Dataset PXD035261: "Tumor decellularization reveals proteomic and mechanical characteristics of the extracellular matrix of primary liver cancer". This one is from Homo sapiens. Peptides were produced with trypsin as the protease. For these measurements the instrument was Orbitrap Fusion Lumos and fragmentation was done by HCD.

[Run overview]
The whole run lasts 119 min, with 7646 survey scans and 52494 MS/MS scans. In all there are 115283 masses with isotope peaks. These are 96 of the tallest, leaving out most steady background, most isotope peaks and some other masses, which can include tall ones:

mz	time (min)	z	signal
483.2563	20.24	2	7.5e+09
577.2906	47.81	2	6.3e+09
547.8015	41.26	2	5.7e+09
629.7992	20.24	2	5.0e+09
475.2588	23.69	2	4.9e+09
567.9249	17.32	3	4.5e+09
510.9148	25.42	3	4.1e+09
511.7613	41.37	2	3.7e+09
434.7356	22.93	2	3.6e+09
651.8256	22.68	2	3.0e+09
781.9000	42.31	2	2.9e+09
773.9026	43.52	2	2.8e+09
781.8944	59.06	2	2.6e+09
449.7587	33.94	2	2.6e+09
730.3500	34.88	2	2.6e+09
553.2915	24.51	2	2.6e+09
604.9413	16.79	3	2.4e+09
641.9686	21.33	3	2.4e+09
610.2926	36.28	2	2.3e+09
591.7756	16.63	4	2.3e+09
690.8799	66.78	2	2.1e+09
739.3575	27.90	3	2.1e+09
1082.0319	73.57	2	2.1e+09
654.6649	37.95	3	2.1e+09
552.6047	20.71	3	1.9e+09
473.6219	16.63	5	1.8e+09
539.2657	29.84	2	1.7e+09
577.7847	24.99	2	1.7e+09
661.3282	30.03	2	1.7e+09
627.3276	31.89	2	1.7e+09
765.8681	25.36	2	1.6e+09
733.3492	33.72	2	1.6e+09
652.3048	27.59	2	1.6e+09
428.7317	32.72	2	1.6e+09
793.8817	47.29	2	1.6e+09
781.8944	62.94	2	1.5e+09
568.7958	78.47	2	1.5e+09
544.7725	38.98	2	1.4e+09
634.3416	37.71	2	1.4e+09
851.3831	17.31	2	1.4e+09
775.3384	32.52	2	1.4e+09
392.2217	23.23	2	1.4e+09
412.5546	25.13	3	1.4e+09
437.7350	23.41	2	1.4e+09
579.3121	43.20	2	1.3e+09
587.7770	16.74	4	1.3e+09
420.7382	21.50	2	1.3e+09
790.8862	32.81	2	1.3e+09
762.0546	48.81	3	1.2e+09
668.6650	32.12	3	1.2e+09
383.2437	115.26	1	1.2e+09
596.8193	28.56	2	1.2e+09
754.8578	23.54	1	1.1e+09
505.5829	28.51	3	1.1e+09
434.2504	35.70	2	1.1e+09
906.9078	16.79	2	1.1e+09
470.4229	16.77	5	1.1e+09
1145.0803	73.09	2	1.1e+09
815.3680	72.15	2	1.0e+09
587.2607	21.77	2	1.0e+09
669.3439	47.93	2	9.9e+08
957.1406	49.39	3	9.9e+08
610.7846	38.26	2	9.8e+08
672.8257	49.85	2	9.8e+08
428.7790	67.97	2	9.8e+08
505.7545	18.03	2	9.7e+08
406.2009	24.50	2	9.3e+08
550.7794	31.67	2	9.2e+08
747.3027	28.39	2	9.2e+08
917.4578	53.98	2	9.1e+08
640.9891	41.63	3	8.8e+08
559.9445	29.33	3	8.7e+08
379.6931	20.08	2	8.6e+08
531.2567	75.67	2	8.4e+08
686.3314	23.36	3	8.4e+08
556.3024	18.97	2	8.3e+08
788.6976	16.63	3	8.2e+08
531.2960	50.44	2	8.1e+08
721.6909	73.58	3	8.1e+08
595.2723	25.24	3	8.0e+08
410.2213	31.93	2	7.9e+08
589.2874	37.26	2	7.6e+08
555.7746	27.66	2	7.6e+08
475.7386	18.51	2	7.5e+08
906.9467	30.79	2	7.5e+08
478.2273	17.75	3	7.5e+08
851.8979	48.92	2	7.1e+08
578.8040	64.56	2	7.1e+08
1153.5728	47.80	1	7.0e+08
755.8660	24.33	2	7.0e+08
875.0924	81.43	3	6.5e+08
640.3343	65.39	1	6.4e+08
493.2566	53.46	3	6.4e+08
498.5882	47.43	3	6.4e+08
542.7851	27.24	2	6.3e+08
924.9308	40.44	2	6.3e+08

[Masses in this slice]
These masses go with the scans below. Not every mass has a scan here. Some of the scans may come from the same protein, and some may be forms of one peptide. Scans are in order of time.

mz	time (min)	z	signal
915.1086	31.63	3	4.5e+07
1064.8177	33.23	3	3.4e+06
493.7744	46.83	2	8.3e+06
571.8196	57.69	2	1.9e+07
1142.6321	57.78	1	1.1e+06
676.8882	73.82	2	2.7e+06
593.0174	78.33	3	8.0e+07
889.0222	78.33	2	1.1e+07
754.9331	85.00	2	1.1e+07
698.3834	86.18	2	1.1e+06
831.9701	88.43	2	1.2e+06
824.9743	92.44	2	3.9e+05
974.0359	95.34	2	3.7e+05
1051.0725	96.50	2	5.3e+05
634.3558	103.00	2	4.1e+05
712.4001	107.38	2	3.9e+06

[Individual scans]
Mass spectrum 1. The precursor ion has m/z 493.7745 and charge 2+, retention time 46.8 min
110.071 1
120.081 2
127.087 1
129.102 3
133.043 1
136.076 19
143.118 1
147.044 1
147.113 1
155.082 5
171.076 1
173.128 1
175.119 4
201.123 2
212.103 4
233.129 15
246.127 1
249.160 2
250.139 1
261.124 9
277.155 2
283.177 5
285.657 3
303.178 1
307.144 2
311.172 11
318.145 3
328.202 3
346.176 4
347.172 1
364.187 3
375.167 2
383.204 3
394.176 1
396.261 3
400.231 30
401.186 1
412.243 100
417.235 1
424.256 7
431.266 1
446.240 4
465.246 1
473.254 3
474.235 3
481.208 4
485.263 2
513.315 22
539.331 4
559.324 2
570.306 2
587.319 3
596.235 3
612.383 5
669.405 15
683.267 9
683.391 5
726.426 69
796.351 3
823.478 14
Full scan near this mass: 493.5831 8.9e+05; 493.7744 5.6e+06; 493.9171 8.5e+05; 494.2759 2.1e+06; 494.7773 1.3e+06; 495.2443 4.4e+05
Best candidate: YPGGVLPGAR
Certainty: secure, 99%
Fragment matches: y9(2+) = 412.243 | y8 = 726.426 | y4 = 400.231 | y5 = 513.315 | Imm-Y = 136.076 | a2 = 233.129 | y7 = 669.405 | y9 = 823.478 | internal-PGGV = 311.172 | b2 = 261.124 | internal-PGGVL = 424.256 | y6 = 612.383 | internal-PG = 155.082 | y1 = 175.119 | a5 = 446.240 | internal-PGG = 212.103 | b5 = 474.235 | y4-NH3 = 383.204 | b6 = 587.319 | b3 = 318.145 | prec-NH3(2+) = 485.263 | b4 = 375.167 | a6 = 559.324 | internal-PG-CO = 127.087 | y3 = 303.178 | a4 = 347.172

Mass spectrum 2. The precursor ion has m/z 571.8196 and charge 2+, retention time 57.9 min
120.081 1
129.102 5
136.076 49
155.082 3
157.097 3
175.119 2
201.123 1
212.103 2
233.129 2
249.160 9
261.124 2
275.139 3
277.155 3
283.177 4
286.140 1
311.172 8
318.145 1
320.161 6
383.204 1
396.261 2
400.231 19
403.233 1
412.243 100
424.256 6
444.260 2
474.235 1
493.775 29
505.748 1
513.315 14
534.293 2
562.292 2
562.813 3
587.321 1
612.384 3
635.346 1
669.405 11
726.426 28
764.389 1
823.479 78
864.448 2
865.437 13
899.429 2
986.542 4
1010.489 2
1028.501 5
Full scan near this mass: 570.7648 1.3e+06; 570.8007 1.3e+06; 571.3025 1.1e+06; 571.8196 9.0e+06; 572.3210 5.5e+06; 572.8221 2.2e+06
Compared with scan 1, this peptide measures about 156.09 Da heavier. The peaks in common include scan 1's y1, y4, y5, y6, y7, y8, y9 and y9(2+). Moved by the same mass: that scan's b3 to 474.235 (b5 here).
Best candidate: GVYPGGVLPGAR
Certainty: secure, 99%
Fragment matches: y9(2+) = 412.243 | y9 = 823.479 | Imm-Y = 136.076 | y10(2+) = 493.775 | y8 = 726.426 | y4 = 400.231 | y5 = 513.315 | y7 = 669.405 | internal-PGGV = 311.172 | b3 = 320.161 | internal-PGGVL = 424.256 | a2 = 129.102 | y10 = 986.542 | internal-PG = 155.082 | y6 = 612.384 | b2 = 157.097 | prec-H2O(2+) = 562.813 | internal-PGG = 212.103 | internal-YP-CO = 233.129 | internal-YP = 261.124 | y1 = 175.119 | y4-NH3 = 383.204 | b5 = 474.235 | internal-YPG = 318.145

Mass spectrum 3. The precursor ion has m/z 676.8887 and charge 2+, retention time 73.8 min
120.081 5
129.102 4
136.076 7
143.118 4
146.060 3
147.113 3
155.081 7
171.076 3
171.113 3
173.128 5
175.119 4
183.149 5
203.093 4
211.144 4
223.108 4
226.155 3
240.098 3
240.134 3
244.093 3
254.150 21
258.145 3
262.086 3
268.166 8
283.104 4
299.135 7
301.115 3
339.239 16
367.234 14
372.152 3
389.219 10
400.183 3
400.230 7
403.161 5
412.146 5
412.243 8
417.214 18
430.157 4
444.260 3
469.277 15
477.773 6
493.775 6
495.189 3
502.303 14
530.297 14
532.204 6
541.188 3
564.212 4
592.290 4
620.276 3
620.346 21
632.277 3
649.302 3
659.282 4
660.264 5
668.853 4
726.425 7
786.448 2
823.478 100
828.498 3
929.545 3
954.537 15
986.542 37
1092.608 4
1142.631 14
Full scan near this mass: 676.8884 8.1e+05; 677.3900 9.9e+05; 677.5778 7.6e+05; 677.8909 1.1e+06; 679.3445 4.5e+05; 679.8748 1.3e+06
Relative to scan 2, the neutral mass is about 210.14 Da heavier. Recurring here: scan 2's y1, y4, y8, y9, y9(2+), y10 and y10(2+). Shifted by that mass: that scan's b2 to 367.234 (b4 here), b3 to 530.297 (b5 here).
Best candidate: LPGVYPGGVLPGAR
Certainty: secure, 99%
Fragment matches: y9 = 823.478 | y10 = 986.542 | y13(2+) = 620.346 | internal-PGV = 254.150 | internal-PGVY = 417.214 | a4 = 339.239 | a5 = 502.303 | b4 = 367.234 | b5 = 530.297 | y12 = 1142.631 | y9(2+) = 412.243 | b3 = 268.166 | Imm-Y = 136.076 | y8 = 726.425 | y4 = 400.230 | internal-PG = 155.081 | y10(2+) = 493.775 | a2 = 183.149 | b2 = 211.144 | y1 = 175.119

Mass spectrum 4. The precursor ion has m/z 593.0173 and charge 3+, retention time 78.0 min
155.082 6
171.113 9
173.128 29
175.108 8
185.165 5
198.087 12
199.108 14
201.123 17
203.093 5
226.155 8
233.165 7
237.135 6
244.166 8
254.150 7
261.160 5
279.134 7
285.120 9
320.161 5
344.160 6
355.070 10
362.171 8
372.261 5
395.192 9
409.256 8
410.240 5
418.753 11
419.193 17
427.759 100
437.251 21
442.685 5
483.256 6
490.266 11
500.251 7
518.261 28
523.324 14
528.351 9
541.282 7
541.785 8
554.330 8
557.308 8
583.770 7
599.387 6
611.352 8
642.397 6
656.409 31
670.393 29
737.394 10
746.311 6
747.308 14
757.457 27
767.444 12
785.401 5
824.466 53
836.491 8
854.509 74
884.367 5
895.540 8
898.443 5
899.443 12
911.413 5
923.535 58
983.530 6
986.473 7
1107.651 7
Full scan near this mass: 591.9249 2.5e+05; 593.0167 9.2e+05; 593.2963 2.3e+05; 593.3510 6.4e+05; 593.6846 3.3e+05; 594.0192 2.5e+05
Best candidate: FPGVGVLPGVPTGAGVKPK
Certainty: secure, 99%
Fragment matches: y9(2+) = 427.759 | y9 = 854.509 | b10 = 923.535 | b9 = 824.466 | y7 = 656.409 | b7 = 670.393 | y8 = 757.457 | internal-PGVGVL = 523.324 | internal-PT = 199.108 | b8 = 767.444 | y9-H2O(2+) = 418.753 | internal-PT-CO = 171.113 | y5 = 528.351 | b6 = 557.308 | y2 = 244.166 | y2-H2O = 226.155 | y12(2+) = 554.330 | a10 = 895.540 | y12 = 1107.651 | internal-PGV = 254.150 | internal-PG = 155.082 | a7 = 642.397 | internal-PTGAGV = 483.256 | y6 = 599.387 | internal-PGVGV = 410.240 | y3 = 372.261

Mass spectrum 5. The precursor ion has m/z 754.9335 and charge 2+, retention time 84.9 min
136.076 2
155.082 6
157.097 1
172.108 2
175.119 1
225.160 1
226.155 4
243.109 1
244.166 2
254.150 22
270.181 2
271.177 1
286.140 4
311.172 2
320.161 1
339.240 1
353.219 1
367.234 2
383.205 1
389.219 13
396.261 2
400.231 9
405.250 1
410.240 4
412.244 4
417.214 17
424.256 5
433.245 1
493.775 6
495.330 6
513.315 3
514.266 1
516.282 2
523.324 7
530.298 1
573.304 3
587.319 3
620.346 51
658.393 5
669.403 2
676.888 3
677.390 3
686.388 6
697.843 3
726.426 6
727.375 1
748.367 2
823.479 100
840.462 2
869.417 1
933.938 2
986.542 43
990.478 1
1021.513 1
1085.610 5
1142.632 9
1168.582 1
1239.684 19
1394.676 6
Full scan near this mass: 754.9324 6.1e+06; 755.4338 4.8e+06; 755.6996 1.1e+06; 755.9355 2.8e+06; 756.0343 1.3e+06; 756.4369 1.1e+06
Relative to scan 3, the neutral mass is about 156.09 Da heavier. Recurring here: that scan's y4, y8, y9, y9(2+), y10, y10(2+), y12 and y13(2+). Moved by the same mass: scan 3's b2 to 367.234 (b4 here), b3 to 424.256 (b5 here), b4 to 523.324 (b6 here), b5 to 686.388 (b7 here).
Best candidate: VGLPGVYPGGVLPGAR
Certainty: secure, 99%
Fragment matches: y9 = 823.479 | y13(2+) = 620.346 | y10 = 986.542 | internal-PGV = 254.150 | y13 = 1239.684 | internal-PGVY = 417.214 | y12 = 1142.632 | y4 = 400.231 | b6 = 523.324 | b7 = 686.388 | a6 = 495.330 | internal-PG = 155.082 | y8 = 726.426 | y10(2+) = 493.775 | a7 = 658.393 | b5 = 424.256 | y11 = 1085.610 | y9(2+) = 412.244 | y5 = 513.315 | y14(2+) iso1 = 677.390 | y14(2+) = 676.888 | b3 = 270.181 | y7 = 669.403 | b9 = 840.462 | Imm-Y = 136.076 | internal-PGGV = 311.172 | a5 = 396.261 | b4 = 367.234 | a4 = 339.240 | y1 = 175.119 | internal-PGVYP = 514.266 | y4-NH3 = 383.205 | internal-GVY = 320.161 | b2 = 157.097

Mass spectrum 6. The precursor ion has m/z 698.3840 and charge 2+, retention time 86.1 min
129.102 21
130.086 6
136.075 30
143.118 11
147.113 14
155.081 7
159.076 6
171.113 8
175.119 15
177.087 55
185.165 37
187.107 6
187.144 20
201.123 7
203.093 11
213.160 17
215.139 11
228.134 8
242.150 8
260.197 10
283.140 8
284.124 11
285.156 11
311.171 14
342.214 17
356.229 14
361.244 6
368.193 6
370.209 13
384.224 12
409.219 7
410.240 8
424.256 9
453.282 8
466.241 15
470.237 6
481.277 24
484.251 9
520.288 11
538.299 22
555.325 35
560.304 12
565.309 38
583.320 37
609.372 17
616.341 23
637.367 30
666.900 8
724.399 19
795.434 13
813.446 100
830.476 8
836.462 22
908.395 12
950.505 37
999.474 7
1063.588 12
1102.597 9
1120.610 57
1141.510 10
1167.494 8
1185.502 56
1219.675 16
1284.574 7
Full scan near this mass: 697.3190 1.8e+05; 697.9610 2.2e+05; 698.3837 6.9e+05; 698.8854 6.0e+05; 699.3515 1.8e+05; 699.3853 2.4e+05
Best candidate: AGAGLGGVPGVGGLGVSA
Certainty: probable, 90%
Fragment matches: y10 = 813.446 | b15 = 1120.610 | y2 = 177.087 | b8-H2O = 565.309 | b8 = 583.320 | b13 = 950.505 | a8 = 555.325 | internal-PGVGGL = 481.277 | b11 = 836.462 | a5 = 342.214 | b16 = 1219.675 | b7-H2O = 466.241 | internal-GGVP = 311.171 | y10-H2O = 795.434 | b5 = 370.209 | y7 = 560.304 | b14 = 1063.588 | internal-GLGG = 285.156 | internal-GL-CO = 143.118 | b7 = 484.251 | b15-H2O = 1102.597 | internal-GL = 171.113 | internal-AGL = 242.150 | internal-GLG = 228.134 | internal-PG = 155.081 | b6-H2O = 409.219 | y2-H2O = 159.076 | internal-PGVGG = 368.193 | internal-VS = 187.107

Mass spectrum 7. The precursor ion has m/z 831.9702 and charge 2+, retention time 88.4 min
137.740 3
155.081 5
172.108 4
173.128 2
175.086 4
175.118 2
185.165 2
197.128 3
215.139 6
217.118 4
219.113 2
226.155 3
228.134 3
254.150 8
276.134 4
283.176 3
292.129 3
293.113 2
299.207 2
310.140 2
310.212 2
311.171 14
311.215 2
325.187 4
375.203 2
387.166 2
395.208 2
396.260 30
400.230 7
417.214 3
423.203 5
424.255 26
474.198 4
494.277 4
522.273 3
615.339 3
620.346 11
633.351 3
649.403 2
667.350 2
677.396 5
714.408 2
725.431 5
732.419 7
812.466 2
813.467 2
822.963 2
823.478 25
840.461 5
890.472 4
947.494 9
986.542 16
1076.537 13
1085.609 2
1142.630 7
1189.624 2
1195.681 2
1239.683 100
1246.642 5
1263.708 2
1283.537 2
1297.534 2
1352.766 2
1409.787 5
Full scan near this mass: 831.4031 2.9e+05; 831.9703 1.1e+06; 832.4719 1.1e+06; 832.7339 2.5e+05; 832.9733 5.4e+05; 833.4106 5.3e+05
Compared with scan 5, the neutral mass is about 154.07 Da heavier. Shared peaks include that scan's y1, y4, y9, y10, y11, y12, y13 and y13(2+). Shifted by that mass: scan 5's b2 to 311.171 (b4 here), b3 to 424.255 (b5 here), b6 to 677.396 (b8 here), b7 to 840.461 (b9 here).
Best candidate: PGVGLPGVYPGGVLPGAR
Certainty: secure, 99%
Fragment matches: y13 = 1239.683 | a5 = 396.260 | b5 = 424.255 | y9 = 823.478 | y10 = 986.542 | b4 = 311.171 | y13(2+) = 620.346 | b3 = 254.150 | y12 = 1142.630 | y4 = 400.230 | y15 = 1409.787 | b9 = 840.461 | b8 = 677.396 | b2 = 155.081 | internal-GLPG = 325.187 | a4 = 283.176 | a3 = 226.155 | internal-PGVY = 417.214 | y1 = 175.118 | a8 = 649.403 | y11 = 1085.609 | y14 = 1352.766 | b14 = 1263.708 | prec-H2O(2+) = 822.963 | internal-VLP = 310.212 | a9 = 812.466

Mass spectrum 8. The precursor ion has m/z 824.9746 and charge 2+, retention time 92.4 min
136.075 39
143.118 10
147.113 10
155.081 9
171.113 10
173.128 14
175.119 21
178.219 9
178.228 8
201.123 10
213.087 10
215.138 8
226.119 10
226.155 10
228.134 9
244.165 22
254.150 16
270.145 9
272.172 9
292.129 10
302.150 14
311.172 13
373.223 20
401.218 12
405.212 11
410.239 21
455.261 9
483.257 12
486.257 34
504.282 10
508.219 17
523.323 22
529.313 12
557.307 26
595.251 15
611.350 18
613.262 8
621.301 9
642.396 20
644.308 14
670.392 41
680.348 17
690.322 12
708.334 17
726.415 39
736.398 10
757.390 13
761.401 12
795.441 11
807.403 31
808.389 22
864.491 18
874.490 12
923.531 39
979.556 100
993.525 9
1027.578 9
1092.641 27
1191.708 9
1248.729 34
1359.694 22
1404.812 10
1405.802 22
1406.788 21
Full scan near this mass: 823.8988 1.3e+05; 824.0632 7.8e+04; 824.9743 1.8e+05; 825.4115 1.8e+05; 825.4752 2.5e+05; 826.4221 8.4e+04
Compared with scan 4, this peptide measures about 128.10 Da lighter. Recurring here: that scan's b6, b7 and b10. Moved by the same mass: that scan's y3 to 244.165 (y2 here), y9 to 726.415 (y8 here), y12 to 979.556 (y11 here).
Best candidate: FPGVGVLPGVPTGAGVKP
Certainty: probable, 90%
Fragment matches: y11 = 979.556 | b7 = 670.392 | y8 = 726.415 | b10 = 923.531 | y14 = 1248.729 | y12 = 1092.641 | b6 = 557.307 | internal-PGVGVL = 523.323 | y2 = 244.165 | internal-PGVGV = 410.239 | a4 = 373.223 | a7 = 642.396 | y7-H2O = 611.350 | y10-H2O = 864.491 | internal-PGV = 254.150 | b3 = 302.150 | internal-PGVG = 311.172 | a6 = 529.313 | b4 = 401.218 | internal-PTGAGV = 483.257 | y16 = 1404.812 | y2-H2O = 226.155 | internal-AGV = 228.134 | y13 = 1191.708

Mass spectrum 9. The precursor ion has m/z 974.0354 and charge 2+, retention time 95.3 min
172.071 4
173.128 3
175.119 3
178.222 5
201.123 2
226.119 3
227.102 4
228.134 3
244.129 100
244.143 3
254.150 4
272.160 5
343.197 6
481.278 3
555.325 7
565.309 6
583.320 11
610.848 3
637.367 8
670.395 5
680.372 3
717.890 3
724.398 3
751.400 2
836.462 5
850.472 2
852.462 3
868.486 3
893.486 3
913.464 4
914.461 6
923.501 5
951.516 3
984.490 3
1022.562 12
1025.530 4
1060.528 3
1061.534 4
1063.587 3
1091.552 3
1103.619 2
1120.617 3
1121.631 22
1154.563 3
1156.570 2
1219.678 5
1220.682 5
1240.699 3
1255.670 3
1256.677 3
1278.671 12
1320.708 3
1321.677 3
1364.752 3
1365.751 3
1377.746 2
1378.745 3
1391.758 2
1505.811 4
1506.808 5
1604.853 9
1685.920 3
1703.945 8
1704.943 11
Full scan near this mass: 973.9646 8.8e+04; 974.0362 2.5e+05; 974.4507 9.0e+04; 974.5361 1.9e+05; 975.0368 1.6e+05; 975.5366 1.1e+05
Relative to scan 6, this peptide measures about 551.30 Da heavier. The peaks in common include that scan's b8, b11, b14, b15 and b16. Shifted by that mass: that scan's y10 to 1364.752 (y16 here).
Best candidate: AGAGLGGVPGVGGLGVSAGAVVPQ
Certainty: probable, 90%
Fragment matches: y2 = 244.129 | b8 = 583.320 | b22 iso1 = 1704.943 | b22 = 1703.945 | a8 = 555.325 | y3 = 343.197 | b8-H2O = 565.309 | b16 iso1 = 1220.682 | b16 = 1219.678 | b11 = 836.462 | b20 iso1 = 1506.808 | y2-NH3 = 227.102 | b20 = 1505.811 | internal-GVP = 254.150 | y16 iso1 = 1365.751 | internal-PGVGGL = 481.278 | b9 = 680.372 | internal-GLG = 228.134 | b12 = 893.486 | b22-H2O = 1685.920 | y2-H2O = 226.119 | b15 = 1120.617 | b18 iso1 = 1378.745 | y16 = 1364.752 | b14 = 1063.587 | b18 = 1377.746

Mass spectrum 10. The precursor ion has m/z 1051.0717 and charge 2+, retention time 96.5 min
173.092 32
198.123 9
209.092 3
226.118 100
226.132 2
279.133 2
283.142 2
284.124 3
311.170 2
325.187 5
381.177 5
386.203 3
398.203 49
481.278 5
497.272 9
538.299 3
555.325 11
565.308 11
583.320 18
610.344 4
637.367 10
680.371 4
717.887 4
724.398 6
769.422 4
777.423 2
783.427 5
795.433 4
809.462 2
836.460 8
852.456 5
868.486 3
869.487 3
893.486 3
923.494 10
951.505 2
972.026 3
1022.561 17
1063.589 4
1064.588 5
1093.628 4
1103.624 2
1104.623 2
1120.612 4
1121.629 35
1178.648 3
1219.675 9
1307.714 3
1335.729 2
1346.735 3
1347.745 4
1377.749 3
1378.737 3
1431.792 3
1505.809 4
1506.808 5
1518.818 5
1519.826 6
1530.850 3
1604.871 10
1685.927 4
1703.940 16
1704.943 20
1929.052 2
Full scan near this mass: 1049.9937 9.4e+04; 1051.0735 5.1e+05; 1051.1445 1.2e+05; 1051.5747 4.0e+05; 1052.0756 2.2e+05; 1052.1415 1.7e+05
Compared with scan 9, this peptide measures about 154.07 Da heavier. The peaks in common include scan 9's b11, b12, b14, b15, b16, b18, b20 and b22. Shifted by that mass: scan 9's y2 to 398.203 (y4 here), y3 to 497.272 (y5 here), y16 to 1518.818 (y18 here).
Best candidate: AGAGLGGVPGVGGLGVSAGAVVPQPG
Certainty: secure, 99%
Fragment matches: internal-PQ = 226.118 | y4 = 398.203 | y2 = 173.092 | b22 iso1 = 1704.943 | b8 = 583.320 | b22 = 1703.940 | a8 = 555.325 | b8-H2O = 565.308 | b21 = 1604.871 | b16 = 1219.675 | internal-PQ-CO = 198.123 | y5 = 497.272 | b11 = 836.460 | y8 = 724.398 | y18 iso1 = 1519.826 | y4-NH3 = 381.177 | internal-PGVGGL = 481.278 | y18 = 1518.818 | internal-VPQ = 325.187 | b14 iso1 = 1064.588 | b20 iso1 = 1506.808 | b14 = 1063.589 | b20 = 1505.809 | y16-H2O iso1 = 1347.745 | y9 = 795.433 | b15 = 1120.612 | b22-H2O = 1685.927 | b9 = 680.371 | y16-H2O = 1346.735 | y3-NH3 = 284.124 | b12 = 893.486 | b18 = 1377.749 | internal-GGVP = 311.170 | b24 = 1929.052 | y3-H2O = 283.142

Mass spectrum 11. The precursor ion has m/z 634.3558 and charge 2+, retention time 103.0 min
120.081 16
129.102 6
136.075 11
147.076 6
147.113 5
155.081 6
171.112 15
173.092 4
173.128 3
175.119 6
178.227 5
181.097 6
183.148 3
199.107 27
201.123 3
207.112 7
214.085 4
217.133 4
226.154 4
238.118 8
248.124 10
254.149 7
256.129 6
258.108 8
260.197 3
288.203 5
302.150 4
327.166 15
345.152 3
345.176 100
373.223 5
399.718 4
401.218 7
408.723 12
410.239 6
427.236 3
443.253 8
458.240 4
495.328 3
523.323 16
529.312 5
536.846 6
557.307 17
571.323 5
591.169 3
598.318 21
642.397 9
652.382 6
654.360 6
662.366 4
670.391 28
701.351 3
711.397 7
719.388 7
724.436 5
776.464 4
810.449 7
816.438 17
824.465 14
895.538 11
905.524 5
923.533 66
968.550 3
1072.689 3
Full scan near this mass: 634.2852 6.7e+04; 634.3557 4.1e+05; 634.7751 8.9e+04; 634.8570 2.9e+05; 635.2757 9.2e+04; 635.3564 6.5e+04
Relative to scan 8, this peptide measures about 381.24 Da lighter. The peaks in common include that scan's b3, b4, b6, b7 and b10. Shifted by that mass: scan 8's y8 to 345.176 (y4 here), y11 to 598.318 (y7 here), y12 to 711.397 (y8 here).
Best candidate: FPGVGVLPGVPTGA
Certainty: secure, 99%
Fragment matches: y4 = 345.176 | b10 = 923.533 | b7 = 670.391 | internal-PT = 199.107 | y7 = 598.318 | b6 = 557.307 | internal-PGVGVL = 523.323 | Imm-F = 120.081 | internal-PT-CO = 171.112 | y4-H2O = 327.166 | b9 = 824.465 | a10 = 895.538 | y3 = 248.124 | a7 = 642.397 | internal-PTG-H2O = 238.118 | internal-PGV = 254.149 | b4 = 401.218 | y8 = 711.397 | internal-PG = 155.081 | internal-PT-H2O = 181.097 | b7-H2O = 652.382 | internal-PGVGV = 410.239 | internal-PTG = 256.129 | y2 = 147.076 | a4 = 373.223 | b10-H2O = 905.524 | a6 = 529.312 | b3 = 302.150 | b5 = 458.240 | a2 = 217.133

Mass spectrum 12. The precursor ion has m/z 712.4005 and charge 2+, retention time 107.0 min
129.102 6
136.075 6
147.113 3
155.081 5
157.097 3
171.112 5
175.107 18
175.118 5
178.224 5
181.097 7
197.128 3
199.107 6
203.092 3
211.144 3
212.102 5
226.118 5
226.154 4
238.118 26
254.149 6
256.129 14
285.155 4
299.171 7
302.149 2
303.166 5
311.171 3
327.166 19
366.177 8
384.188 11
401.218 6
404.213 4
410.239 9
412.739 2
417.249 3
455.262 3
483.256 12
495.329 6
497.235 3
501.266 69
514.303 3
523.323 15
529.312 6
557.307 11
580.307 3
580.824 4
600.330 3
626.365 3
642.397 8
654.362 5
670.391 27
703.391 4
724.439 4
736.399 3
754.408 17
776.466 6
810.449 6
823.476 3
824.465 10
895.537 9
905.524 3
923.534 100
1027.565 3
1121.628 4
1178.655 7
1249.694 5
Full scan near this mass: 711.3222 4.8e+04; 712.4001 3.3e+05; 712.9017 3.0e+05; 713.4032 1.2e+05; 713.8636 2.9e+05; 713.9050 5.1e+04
Against scan 11, this peptide measures about 156.09 Da heavier. Recurring here: scan 11's b3, b4, b6, b7, b9 and b10. Shifted by that mass: that scan's y2 to 303.166 (y4 here), y3 to 404.213 (y5 here), y4 to 501.266 (y6 here), y7 to 754.408 (y9 here).
Best candidate: FPGVGVLPGVPTGAGV
Certainty: secure, 99%
Fragment matches: b10 = 923.534 | y6 = 501.266 | b7 = 670.391 | internal-PTG-H2O = 238.118 | internal-PTGA = 327.166 | y2 = 175.107 | y9 = 754.408 | internal-PGVGVL = 523.323 | internal-PTG = 256.129 | y6-H2O = 483.256 | b6 = 557.307 | internal-PTGAG = 384.188 | b9 = 824.465 | a10 = 895.537 | internal-PGVGV = 410.239 | a7 = 642.397 | b13 = 1178.655 | internal-PT-H2O = 181.097 | b4 = 401.218 | internal-PT = 199.107 | a6 = 529.312 | internal-PGV = 254.149 | y4 = 303.166 | internal-PT-CO = 171.112 | internal-PG = 155.081 | b14 = 1249.694 | y4-H2O = 285.155 | b12 = 1121.628 | prec-H2O(2+) = 703.391 | y5 = 404.213 | b10-H2O = 905.524 | internal-PGVG = 311.171 | y9-H2O = 736.399 | y2-H2O = 157.097 | internal-VP = 197.128 | internal-LP = 211.144 | y7 = 600.330 | b3 = 302.149

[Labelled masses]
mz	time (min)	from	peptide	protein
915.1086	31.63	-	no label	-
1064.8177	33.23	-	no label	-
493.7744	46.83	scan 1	YPGGVLPGAR	ELN
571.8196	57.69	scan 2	GVYPGGVLPGAR	ELN
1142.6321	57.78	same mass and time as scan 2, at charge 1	GVYPGGVLPGAR	ELN
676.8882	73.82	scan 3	LPGVYPGGVLPGAR	ELN
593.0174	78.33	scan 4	FPGVGVLPGVPTGAGVKPK	ELN
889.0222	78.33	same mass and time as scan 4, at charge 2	FPGVGVLPGVPTGAGVKPK	ELN
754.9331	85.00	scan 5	VGLPGVYPGGVLPGAR	ELN
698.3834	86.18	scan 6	AGAGLGGVPGVGGLGVSA	ELN
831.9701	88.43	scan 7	PGVGLPGVYPGGVLPGAR	ELN
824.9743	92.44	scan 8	FPGVGVLPGVPTGAGVKP	ELN
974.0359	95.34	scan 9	AGAGLGGVPGVGGLGVSAGAVVPQ	ELN
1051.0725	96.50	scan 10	AGAGLGGVPGVGGLGVSAGAVVPQPG	ELN
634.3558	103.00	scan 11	FPGVGVLPGVPTGA	ELN
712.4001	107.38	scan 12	FPGVGVLPGVPTGAGV	ELN

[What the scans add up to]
- Scans 1, 2, 3, 4, 5, 6, 7, 8, 9, 10, 11 and 12: 12 peptides of Elastin (ELN, P15502). These scans cover residues 108-133 and 142-178 of its 786 residues.